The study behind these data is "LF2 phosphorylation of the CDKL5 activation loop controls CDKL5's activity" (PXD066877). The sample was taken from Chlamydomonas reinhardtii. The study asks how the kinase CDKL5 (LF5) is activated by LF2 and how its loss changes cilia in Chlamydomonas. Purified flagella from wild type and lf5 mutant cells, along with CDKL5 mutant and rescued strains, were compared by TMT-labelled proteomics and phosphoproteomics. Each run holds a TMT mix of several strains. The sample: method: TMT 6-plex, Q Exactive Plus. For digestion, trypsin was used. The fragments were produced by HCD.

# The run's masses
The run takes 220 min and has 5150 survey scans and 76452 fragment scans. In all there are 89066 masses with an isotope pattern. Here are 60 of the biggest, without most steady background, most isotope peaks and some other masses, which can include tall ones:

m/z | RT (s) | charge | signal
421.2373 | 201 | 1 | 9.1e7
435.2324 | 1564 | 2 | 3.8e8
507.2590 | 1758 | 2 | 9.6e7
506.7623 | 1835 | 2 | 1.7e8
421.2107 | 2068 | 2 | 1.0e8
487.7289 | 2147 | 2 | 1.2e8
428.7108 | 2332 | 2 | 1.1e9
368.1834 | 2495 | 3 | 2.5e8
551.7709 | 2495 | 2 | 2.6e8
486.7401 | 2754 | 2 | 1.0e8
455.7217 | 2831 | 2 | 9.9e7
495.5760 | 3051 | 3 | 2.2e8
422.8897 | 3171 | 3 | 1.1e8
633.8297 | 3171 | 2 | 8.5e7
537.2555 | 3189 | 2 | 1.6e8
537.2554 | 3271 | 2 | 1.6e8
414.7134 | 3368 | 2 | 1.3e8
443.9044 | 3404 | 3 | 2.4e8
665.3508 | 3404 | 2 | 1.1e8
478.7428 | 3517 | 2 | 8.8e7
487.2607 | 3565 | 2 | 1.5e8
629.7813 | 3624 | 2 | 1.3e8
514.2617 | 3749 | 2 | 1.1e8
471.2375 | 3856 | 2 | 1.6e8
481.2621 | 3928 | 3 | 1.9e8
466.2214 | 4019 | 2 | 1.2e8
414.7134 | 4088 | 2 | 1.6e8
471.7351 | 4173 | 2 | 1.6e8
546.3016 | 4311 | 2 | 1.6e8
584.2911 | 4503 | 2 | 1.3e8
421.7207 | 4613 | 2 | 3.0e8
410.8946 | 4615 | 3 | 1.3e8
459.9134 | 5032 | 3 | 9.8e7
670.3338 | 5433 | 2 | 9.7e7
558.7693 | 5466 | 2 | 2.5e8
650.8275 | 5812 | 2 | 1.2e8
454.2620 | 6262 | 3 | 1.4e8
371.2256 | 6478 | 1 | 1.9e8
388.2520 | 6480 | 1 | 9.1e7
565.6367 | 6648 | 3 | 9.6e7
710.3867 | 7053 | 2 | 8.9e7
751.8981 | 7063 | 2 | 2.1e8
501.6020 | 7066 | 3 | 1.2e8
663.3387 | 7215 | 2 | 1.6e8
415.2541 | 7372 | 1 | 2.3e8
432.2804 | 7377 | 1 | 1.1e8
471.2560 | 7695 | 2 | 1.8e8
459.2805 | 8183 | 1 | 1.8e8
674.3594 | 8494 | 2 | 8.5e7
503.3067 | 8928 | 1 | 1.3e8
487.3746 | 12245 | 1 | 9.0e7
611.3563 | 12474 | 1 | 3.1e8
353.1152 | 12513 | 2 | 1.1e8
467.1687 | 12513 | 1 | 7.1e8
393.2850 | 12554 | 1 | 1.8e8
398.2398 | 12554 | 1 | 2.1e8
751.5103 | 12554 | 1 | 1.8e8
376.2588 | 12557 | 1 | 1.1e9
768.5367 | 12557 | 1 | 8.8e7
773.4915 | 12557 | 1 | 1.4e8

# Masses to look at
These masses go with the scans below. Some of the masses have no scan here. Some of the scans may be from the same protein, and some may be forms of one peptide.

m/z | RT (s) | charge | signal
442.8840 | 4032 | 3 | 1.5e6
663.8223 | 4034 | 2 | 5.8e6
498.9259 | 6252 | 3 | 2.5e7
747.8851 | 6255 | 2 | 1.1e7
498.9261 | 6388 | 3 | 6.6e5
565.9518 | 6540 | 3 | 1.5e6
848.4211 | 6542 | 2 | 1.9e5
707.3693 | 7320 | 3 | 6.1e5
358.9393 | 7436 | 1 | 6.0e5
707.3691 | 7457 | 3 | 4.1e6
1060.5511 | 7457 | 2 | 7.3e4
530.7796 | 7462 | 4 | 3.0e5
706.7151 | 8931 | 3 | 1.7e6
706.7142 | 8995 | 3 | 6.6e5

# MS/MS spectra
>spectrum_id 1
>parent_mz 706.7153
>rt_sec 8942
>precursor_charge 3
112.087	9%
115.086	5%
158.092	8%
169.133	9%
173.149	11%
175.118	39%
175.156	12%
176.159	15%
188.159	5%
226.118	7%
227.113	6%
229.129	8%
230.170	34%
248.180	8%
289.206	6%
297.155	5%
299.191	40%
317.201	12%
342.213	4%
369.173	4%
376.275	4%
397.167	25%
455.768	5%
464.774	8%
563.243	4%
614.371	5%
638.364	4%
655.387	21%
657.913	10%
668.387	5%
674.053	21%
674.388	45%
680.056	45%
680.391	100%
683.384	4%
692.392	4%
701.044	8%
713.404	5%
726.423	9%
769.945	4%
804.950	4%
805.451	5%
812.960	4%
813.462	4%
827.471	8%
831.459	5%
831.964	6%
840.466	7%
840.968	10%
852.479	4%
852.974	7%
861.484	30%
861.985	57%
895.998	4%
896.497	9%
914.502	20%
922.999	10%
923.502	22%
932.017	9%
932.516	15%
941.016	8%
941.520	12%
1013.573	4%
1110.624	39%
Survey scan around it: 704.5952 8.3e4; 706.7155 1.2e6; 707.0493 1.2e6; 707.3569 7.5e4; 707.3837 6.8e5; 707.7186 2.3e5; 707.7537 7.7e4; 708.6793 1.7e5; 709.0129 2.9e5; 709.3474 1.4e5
Labelled peaks: imm(R-NH3) 112.087 | y1-NH3 158.092 | y1 175.118 | internal-PAG 226.118 | y2-NH3 229.129 | whole tag 230.170 | internal-APAG 297.155 | y3-NH3 342.213 | a1 369.173 | b1 397.167 | b7-H3PO4^2 455.768 | b3-H2O 563.243 | y7-NH3 638.364 | y7 655.387 | prec-H3PO4^3 674.053 | prec-H3PO4^3 M+1 674.388 | b12-H3PO4^2 683.384 | y8 726.423 | y17^2 812.960 | y17^2 M+1 813.462 | y9 827.471 | b16-H3PO4^2 831.459 | b16-H3PO4^2 M+1 831.964 | y18-H2O^2 852.479 | y18-NH3^2 852.974 | y18^2 861.484 | y18^2 M+1 861.985 | y10-H2O 896.497 | y10 914.502 | y11 1013.573 | y12 1110.624
Suggested sequence: (+229.16)-S(+79.97)PSLASRPVSTAPAGALAR
Reliability: very likely

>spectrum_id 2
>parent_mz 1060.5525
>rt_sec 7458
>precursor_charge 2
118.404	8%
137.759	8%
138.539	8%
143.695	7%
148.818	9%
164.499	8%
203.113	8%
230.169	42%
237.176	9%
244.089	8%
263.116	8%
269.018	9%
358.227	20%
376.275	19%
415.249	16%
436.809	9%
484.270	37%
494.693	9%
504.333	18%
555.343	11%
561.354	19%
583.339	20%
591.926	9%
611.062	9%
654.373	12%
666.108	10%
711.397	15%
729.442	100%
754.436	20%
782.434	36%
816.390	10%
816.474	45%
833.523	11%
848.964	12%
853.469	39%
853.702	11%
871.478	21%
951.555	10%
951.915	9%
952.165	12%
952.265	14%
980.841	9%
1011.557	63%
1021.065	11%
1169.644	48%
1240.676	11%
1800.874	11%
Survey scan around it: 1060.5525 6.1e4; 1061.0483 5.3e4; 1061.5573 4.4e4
Labelled peaks: whole tag 230.169 | b1 358.227 | y1 376.275 | b2 415.249 | b3-H3PO4 484.270 | y3 504.333 | y4 561.354 | b4-H3PO4 583.339 | b5-H3PO4 654.373 | b6-H3PO4 711.397 | y6 729.442 | b7-H3PO4 782.434 | y7 816.474 | b8-H3PO4 853.469 | prec-H3PO4^2 1011.557 | y11 1169.644 | y12 1240.676
Suggested sequence: (+229.16)-QGS(+79.97)VAGAAPGAQSPAGGAK(+229.16)
Reliability: near certain

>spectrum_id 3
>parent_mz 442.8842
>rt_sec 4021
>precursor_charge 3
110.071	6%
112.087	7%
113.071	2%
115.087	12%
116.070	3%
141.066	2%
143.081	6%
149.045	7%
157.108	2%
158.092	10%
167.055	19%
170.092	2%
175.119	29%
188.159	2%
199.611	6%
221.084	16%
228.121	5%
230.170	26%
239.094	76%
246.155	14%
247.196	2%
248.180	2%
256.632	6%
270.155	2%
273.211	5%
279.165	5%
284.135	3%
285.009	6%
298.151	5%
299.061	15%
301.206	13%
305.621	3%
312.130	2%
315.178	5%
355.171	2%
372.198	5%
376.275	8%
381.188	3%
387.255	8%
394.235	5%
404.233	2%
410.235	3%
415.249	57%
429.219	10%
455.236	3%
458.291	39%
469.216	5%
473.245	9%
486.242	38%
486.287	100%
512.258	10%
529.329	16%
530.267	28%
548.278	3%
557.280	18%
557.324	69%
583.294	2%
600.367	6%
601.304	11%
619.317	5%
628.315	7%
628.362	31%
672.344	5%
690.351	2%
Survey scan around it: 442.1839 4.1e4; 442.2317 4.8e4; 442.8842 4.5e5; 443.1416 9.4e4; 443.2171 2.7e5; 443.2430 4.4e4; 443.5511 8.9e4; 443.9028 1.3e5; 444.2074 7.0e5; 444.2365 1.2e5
Labelled peaks: imm(R-NH3) 112.087 | internal-AA-CO 115.087 | internal-AA 143.081 | y1-H2O 157.108 | y1-NH3 158.092 | y1 175.119 | whole tag 230.170 | y2 246.155 | a1 273.211 | b1 301.206 | y6-H2O^2 305.621 | y3-H3PO4 315.178 | a2 387.255 | b2 415.249 | a3 458.291 | y5-H3PO4 473.245 | b3 486.287 | a4 529.329 | y6-H3PO4 530.267 | b4 557.324 | a5 600.367 | y7-H3PO4 601.304 | b5 628.362 | y8-H3PO4 672.344
Suggested sequence: (+229.16)-ANAAAAGGTS(+79.97)AR
Reliability: toss-up
Not ruled out: (+229.16)-ANAAAAGGT(+79.97)SAR, toss-up

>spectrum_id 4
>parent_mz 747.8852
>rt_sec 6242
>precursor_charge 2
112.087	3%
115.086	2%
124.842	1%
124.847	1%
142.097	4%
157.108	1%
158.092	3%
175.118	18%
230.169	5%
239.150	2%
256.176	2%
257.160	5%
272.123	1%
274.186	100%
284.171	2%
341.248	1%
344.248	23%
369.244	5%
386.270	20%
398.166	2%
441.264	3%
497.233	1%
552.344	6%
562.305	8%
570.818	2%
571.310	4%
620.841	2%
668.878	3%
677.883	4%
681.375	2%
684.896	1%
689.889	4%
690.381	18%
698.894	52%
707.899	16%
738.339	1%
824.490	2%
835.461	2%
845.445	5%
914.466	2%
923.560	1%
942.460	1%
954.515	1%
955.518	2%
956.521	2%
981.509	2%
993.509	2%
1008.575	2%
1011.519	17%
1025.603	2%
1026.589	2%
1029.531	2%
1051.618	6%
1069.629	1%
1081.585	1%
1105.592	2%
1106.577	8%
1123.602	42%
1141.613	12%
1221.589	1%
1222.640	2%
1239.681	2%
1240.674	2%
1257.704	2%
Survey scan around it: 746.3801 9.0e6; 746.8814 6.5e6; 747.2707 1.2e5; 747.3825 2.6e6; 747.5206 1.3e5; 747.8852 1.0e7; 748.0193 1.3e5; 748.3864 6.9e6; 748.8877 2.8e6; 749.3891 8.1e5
Labelled peaks: imm(R-NH3) 112.087 | y1-H2O 157.108 | y1-NH3 158.092 | y1 175.118 | whole tag 230.169 | y2-H2O 256.176 | y2-NH3 257.160 | internal-VGD 272.123 | y2 274.186 | b1 386.270 | b3-H3PO4 552.344 | b10-H3PO4^2 562.305 | prec-H3PO4^2 698.894 | y9 845.445 | y10-H3PO4 914.466 | b9-H3PO4 1008.575 | y11-H3PO4 1011.519 | b10-H3PO4 1123.602 | b10 1221.589
Suggested sequence: (+229.16)-RPS(+79.97)GSGVVGDVR
Reliability: near certain

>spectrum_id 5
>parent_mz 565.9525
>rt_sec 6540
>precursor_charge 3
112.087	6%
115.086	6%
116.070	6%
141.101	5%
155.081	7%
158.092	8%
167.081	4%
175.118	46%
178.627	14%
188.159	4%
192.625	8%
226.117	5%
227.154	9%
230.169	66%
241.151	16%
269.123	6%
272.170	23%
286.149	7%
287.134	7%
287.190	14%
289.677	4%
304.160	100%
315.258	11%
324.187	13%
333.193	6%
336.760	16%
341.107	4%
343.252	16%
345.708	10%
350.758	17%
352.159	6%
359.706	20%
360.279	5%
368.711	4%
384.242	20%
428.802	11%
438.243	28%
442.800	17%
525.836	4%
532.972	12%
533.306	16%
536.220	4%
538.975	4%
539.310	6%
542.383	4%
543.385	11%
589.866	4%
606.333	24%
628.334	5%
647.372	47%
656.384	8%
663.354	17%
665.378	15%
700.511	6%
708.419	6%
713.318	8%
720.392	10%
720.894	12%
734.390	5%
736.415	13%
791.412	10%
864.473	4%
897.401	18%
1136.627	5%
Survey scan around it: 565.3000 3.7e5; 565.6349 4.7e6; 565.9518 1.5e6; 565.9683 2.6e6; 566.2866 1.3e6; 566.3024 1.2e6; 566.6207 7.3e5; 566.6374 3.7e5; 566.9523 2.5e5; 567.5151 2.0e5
Labelled peaks: imm(R-NH3) 112.087 | y1-NH3 158.092 | y1 175.118 | internal-AGP 226.117 | whole tag 230.169 | y2 272.170 | internal-SAAG 287.134 | b1 287.190 | b2 384.242 | y4-H3PO4 438.243 | y4 536.220 | y6-H3PO4 606.333 | b5-H2O 647.372 | y7-H3PO4 663.354 | b5 665.378 | a6 708.419 | y8-H3PO4 734.390 | b6 736.415 | y9-H3PO4 791.412 | b8 864.473
Suggested sequence: (+229.16)-GPPPSAAGAGPAPS(+79.97)PR
Reliability: near certain

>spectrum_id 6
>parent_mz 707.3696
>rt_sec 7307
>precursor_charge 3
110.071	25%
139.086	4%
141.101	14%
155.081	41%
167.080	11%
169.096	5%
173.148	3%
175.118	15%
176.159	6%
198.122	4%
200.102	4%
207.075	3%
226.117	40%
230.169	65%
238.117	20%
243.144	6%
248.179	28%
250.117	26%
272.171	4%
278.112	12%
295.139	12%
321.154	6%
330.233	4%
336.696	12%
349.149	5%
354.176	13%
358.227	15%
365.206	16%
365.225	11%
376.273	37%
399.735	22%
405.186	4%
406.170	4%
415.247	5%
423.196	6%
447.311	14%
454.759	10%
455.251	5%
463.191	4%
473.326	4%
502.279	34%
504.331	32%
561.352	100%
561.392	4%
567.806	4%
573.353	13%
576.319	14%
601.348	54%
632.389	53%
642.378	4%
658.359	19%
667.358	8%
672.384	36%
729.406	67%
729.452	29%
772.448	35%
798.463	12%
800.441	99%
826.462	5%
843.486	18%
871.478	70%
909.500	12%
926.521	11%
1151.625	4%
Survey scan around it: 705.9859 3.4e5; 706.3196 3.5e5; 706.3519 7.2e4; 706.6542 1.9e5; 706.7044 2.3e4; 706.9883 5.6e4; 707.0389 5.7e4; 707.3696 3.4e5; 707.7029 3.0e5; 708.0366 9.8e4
Same neutral mass as scan 2, at another charge, but 3 min earlier. A modification may sit on another residue here, which would move the fragments between the two sites. The peaks in common include scan 2's b1, b2, y1, y3 and y4.
Labelled peaks: internal-AP-CO 141.101 | internal-PG 155.081 | internal-AP 169.096 | internal-AQ 200.102 | internal-APG 226.117 | whole tag 230.169 | a1 330.233 | internal-PGAQ 354.176 | b1 358.227 | y6^2 365.225 | y1 376.273 | y7-H3PO4^2 399.735 | b2 415.247 | y2 447.311 | b3 502.279 | y3 504.331 | y4 561.352 | a4 573.353 | y11-H3PO4^2 576.319 | b4 601.348 | y5 632.389 | b5 672.384 | b6 729.406 | a7 772.448 | y7-H3PO4 798.463 | b7 800.441 | a8 843.486 | b8 871.478 | y8-H3PO4 926.521 | y11-H3PO4 1151.625
Suggested sequence: (+229.16)-QGSVAGAAPGAQS(+79.97)PAGGAK(+229.16)
Reliability: near certain

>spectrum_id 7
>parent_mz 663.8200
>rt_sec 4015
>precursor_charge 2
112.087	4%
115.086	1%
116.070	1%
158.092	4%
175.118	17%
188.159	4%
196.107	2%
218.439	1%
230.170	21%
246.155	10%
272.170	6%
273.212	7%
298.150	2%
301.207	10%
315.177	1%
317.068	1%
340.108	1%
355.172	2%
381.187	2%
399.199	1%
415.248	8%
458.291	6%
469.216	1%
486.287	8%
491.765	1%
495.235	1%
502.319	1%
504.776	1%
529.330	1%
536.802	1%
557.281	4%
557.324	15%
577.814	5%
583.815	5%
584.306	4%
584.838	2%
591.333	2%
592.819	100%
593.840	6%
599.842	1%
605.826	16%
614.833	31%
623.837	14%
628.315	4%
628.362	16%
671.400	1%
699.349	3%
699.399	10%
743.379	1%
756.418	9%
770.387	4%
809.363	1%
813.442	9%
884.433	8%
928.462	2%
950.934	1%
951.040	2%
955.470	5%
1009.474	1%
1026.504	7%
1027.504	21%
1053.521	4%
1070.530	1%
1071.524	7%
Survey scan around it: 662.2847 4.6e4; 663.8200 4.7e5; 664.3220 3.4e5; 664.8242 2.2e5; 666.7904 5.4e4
Labelled peaks: imm(R-NH3) 112.087 | y1-NH3 158.092 | y1 175.118 | whole tag 230.170 | y2 246.155 | a1 273.212 | b1 301.207 | y3-H3PO4 315.177 | b2 415.248 | a3 458.291 | b3 486.287 | a4 529.330 | b4 557.324 | prec-H3PO4^2 614.833 | b5 628.362 | a6 671.400 | b6 699.399 | y9-H3PO4 743.379 | b7 756.418 | b8 813.442 | y11-H3PO4 928.462
Suggested sequence: (+229.16)-ANAAAAGGTS(+79.97)AR
Reliability: toss-up
Not ruled out: (+229.16)-ANAAAAGGT(+79.97)SAR, toss-up

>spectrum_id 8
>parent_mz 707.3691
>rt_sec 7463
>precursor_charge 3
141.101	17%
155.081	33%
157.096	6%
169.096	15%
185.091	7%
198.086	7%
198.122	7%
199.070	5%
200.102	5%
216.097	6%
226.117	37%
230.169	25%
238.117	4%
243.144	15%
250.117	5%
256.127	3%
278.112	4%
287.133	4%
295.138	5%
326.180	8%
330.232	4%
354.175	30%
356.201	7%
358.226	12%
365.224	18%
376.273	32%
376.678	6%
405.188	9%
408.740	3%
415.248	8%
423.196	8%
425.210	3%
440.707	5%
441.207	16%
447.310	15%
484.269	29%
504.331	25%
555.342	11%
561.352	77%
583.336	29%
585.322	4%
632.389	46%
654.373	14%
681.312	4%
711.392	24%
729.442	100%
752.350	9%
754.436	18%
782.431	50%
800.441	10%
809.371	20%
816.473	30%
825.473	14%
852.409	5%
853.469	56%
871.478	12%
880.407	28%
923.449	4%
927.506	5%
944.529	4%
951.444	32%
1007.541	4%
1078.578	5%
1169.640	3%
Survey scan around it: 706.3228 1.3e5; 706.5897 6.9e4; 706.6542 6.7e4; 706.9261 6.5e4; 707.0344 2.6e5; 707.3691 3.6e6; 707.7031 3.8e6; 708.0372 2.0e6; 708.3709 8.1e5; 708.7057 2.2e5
Same precursor as scan 6, but 3 min later. A modification may sit on another residue here, which would move the fragments between the two sites. Recurring here: scan 6's b1, b2, y1, y2, y3, y4, y5 and y6^2.
Labelled peaks: internal-AP-CO 141.101 | internal-PG 155.081 | internal-SP-CO 157.096 | internal-AP 169.096 | internal-SP 185.091 | internal-QS-H2O 198.086 | internal-AQ 200.102 | internal-QS 216.097 | internal-APG 226.117 | whole tag 230.169 | internal-SPA-H2O 238.117 | internal-SPA 256.127 | internal-AQS 287.133 | a1 330.232 | internal-PGAQ 354.175 | b1 358.226 | y6^2 365.224 | y1 376.273 | y7^2 408.740 | b2 415.248 | internal-PGAQS 441.207 | y2 447.310 | b3-H3PO4 484.269 | y3 504.331 | y4 561.352 | b4-H3PO4 583.336 | y11^2 585.322 | y5 632.389 | b5-H3PO4 654.373 | b4 681.312 | b6-H3PO4 711.392 | y6 729.442 | b5 752.350 | b7-H3PO4 782.431 | b6 809.371 | y7 816.473 | a7 852.409 | b8-H3PO4 853.469 | b7 880.407 | a8 923.449 | y8-NH3 927.506 | y8 944.529 | b8 951.444 | b10-H3PO4 1007.541 | b11-H3PO4 1078.578 | y11 1169.640
Suggested sequence: (+229.16)-QGS(+79.97)VAGAAPGAQSPAGGAK(+229.16)
Reliability: near certain

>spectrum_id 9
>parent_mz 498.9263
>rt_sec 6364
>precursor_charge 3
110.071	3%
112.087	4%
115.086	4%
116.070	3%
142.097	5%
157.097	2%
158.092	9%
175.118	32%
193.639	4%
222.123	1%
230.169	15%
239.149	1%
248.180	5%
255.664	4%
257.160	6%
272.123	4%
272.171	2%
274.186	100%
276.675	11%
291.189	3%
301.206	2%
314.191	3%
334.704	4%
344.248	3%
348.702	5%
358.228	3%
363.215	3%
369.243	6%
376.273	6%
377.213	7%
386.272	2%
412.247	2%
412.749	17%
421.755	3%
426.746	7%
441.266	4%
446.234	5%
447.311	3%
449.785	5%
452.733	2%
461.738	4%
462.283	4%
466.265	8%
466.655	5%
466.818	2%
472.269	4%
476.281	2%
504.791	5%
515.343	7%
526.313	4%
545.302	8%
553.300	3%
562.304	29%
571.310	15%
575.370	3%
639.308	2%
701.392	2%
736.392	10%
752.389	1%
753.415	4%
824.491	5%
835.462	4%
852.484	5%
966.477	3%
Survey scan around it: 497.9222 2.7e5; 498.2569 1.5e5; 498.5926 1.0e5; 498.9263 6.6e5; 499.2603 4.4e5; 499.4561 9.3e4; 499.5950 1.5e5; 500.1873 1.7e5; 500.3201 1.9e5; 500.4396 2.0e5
Same neutral mass as scan 4, at another charge, but 2 min later. The peaks in common include scan 4's b1, y1 and y2.
Labelled peaks: imm(R-NH3) 112.087 | internal-GV 157.097 | y1-NH3 158.092 | y1 175.118 | b1^2 193.639 | whole tag 230.169 | y2-NH3 257.160 | internal-VGD 272.123 | y2 274.186 | b3-H3PO4^2 276.675 | b5-H3PO4^2 348.702 | b6-H3PO4^2 377.213 | b1 386.272 | b7-H3PO4^2 426.746 | y4 446.234 | prec-H3PO4^3 466.265 | b8-H3PO4^2 476.281 | b9-H3PO4^2 504.791 | y5 545.302 | b10-H3PO4^2 562.304 | y7 701.392 | b6-H3PO4 753.415 | b7-H3PO4 852.484
Suggested sequence: (+229.16)-RPS(+79.97)GSGVVGDVR
Reliability: toss-up
Not ruled out: (+229.16)-RPSGS(+79.97)GVVGDVR, toss-up

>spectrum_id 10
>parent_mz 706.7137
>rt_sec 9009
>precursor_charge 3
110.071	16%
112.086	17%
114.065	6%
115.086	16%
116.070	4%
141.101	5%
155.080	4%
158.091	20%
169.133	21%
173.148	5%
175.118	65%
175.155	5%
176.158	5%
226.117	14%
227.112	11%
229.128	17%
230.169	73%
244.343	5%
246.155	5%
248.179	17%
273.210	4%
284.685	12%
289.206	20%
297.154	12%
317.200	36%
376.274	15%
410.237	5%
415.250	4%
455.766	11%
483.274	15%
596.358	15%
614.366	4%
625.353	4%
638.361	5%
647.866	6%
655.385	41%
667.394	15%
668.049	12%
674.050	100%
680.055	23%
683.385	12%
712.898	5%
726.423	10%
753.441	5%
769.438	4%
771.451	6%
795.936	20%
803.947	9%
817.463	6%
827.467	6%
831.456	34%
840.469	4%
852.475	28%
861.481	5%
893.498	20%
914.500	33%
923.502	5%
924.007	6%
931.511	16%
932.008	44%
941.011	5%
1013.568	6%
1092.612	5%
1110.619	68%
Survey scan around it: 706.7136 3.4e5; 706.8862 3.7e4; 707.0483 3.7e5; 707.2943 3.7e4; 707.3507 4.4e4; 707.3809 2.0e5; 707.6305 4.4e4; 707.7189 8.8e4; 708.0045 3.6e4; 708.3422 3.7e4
The same precursor as scan 1. A modification may sit on another residue here, which would move the fragments between the two sites. Recurring here: that scan's y1, y7, y8, y9, y10, y11 and y12.
Labelled peaks: imm(R-NH3) 112.086 | y1-NH3 158.091 | y1 175.118 | internal-PAG 226.117 | y2-NH3 229.128 | whole tag 230.169 | y2 246.155 | a1 289.206 | internal-APAG 297.154 | b1 317.200 | internal-PAGAL 410.237 | b7-H3PO4^2 455.766 | b3-H3PO4 483.274 | b4-H3PO4 596.358 | y13-NH3^2 625.353 | y7-NH3 638.361 | b11-H3PO4^2 647.866 | y7 655.385 | b5-H3PO4 667.394 | prec-H3PO4^3 674.050 | b12-H3PO4^2 683.385 | y15^2 712.898 | y8 726.423 | y16^2 769.438 | b15-H3PO4^2 795.936 | y17-H3PO4^2 803.947 | y9 827.467 | b16-H3PO4^2 831.456 | y18-H3PO4^2 852.475 | y10 914.500 | y11 1013.568 | y12-H2O 1092.612 | y12 1110.619
Suggested sequence: (+229.16)-SPS(+79.97)LASRPVSTAPAGALAR
Reliability: very likely

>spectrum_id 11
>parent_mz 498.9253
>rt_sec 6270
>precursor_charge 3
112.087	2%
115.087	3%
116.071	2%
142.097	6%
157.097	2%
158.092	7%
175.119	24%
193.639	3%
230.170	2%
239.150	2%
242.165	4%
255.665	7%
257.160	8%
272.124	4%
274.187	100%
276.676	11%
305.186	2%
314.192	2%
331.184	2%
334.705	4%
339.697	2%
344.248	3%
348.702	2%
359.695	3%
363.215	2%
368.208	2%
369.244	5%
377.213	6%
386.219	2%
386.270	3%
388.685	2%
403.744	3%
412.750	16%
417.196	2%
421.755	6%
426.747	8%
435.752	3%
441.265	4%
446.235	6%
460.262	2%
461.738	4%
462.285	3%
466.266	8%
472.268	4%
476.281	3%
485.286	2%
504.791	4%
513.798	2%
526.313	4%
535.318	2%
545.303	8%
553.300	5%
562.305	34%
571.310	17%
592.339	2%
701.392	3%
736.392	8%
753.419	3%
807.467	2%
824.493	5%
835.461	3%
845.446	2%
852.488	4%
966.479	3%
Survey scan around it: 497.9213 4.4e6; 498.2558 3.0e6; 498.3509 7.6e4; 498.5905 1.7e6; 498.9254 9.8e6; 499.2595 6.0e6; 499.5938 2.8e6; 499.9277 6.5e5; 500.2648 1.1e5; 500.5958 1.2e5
The same neutral mass as scan 4, in a different charge state and at about the same time. Shared peaks include that scan's b1, y1, y2 and y9.
Labelled peaks: imm(R-NH3) 112.087 | internal-GV 157.097 | y1-NH3 158.092 | y1 175.119 | b1^2 193.639 | whole tag 230.170 | b2^2 242.165 | y2-NH3 257.160 | internal-VGD 272.124 | y2 274.187 | b3-H3PO4^2 276.676 | b4-H3PO4^2 305.186 | b5-H3PO4^2 348.702 | b6-H3PO4^2 377.213 | b1 386.270 | b5-H2O^2 388.685 | b6-H2O^2 417.196 | b7-H3PO4^2 426.747 | y4 446.235 | prec-H3PO4^3 466.266 | b8-H3PO4^2 476.281 | b9-H3PO4^2 504.791 | y5 545.303 | b10-H3PO4^2 562.305 | y7 701.392 | b6-H3PO4 753.419 | y9 845.446 | b7-H3PO4 852.488
Suggested sequence: (+229.16)-RPS(+79.97)GSGVVGDVR
Reliability: near certain

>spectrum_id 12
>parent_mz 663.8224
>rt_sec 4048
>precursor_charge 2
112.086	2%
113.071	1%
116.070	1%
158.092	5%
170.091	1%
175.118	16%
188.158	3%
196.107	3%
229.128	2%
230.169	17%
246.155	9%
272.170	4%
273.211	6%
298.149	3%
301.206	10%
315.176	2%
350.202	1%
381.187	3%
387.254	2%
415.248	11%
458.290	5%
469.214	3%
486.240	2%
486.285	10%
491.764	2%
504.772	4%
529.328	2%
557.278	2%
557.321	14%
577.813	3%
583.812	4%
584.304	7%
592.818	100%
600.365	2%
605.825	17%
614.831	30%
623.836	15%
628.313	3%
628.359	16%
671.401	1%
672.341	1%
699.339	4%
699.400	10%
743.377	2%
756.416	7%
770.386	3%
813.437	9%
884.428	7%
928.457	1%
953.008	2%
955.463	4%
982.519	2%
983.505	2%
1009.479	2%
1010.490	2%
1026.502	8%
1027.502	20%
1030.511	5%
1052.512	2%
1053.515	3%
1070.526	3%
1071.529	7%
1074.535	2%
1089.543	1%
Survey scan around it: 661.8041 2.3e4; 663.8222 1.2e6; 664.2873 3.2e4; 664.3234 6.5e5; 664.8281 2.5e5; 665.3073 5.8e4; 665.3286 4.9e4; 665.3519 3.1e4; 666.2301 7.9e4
Labelled peaks: imm(R-NH3) 112.086 | y1-NH3 158.092 | y1 175.118 | y2-NH3 229.128 | whole tag 230.169 | y2 246.155 | a1 273.211 | b1 301.206 | y3-H3PO4 315.176 | a2 387.254 | b2 415.248 | a3 458.290 | b3 486.285 | a4 529.328 | b4 557.321 | a5 600.365 | prec-H3PO4^2 614.831 | b5 628.359 | a6 671.401 | y8-H3PO4 672.341 | b6 699.400 | y9-H3PO4 743.377 | b7 756.416 | b8 813.437 | y11-H3PO4 928.457 | b10-H3PO4 983.505
Suggested sequence: (+229.16)-ANAAAAGGTS(+79.97)AR
Reliability: toss-up
Not ruled out: (+229.16)-ANAAAAGGT(+79.97)SAR, toss-up

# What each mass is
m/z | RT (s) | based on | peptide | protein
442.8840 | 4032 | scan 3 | (+229.16)-ANAAAAGGTS(+79.97)AR (site uncertain) | Uncharacterized protein (A0A2K3D8B9)
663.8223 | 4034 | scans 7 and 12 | (+229.16)-ANAAAAGGTS(+79.97)AR (site uncertain) | Uncharacterized protein (A0A2K3D8B9)
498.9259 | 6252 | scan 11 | (+229.16)-RPS(+79.97)GSGVVGDVR | Uncharacterized protein (A0A2K3D8B9)
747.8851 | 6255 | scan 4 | (+229.16)-RPS(+79.97)GSGVVGDVR | Uncharacterized protein (A0A2K3D8B9)
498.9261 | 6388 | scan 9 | (+229.16)-RPS(+79.97)GSGVVGDVR (site uncertain) | Uncharacterized protein (A0A2K3D8B9)
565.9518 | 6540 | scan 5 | (+229.16)-GPPPSAAGAGPAPS(+79.97)PR | Uncharacterized protein (A0A2K3D8B9)
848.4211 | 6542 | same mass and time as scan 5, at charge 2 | (+229.16)-GPPPSAAGAGPAPS(+79.97)PR | Uncharacterized protein (A0A2K3D8B9)
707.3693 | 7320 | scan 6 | (+229.16)-QGSVAGAAPGAQS(+79.97)PAGGAK(+229.16) | Uncharacterized protein (A0A2K3D8B9)
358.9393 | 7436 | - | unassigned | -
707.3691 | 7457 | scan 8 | (+229.16)-QGS(+79.97)VAGAAPGAQSPAGGAK(+229.16) | Uncharacterized protein (A0A2K3D8B9)
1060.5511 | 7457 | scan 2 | (+229.16)-QGS(+79.97)VAGAAPGAQSPAGGAK(+229.16) | Uncharacterized protein (A0A2K3D8B9)
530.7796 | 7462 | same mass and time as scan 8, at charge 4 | (+229.16)-QGS(+79.97)VAGAAPGAQSPAGGAK(+229.16) | Uncharacterized protein (A0A2K3D8B9)
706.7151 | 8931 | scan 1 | (+229.16)-S(+79.97)PSLASRPVSTAPAGALAR | Uncharacterized protein (A0A2K3D8B9)
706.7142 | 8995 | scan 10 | (+229.16)-SPS(+79.97)LASRPVSTAPAGALAR | Uncharacterized protein (A0A2K3D8B9)

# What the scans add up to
- Scans 1, 2, 3, 4, 5, 6, 7, 8, 9, 10, 11 and 12: 5 peptides of Uncharacterized protein (CHLRE_11g475600v5, A0A2K3D8B9). These scans cover residues 1612-1630, 2169-2187, 2811-2838 and 2863-2874 of its 3707 residues.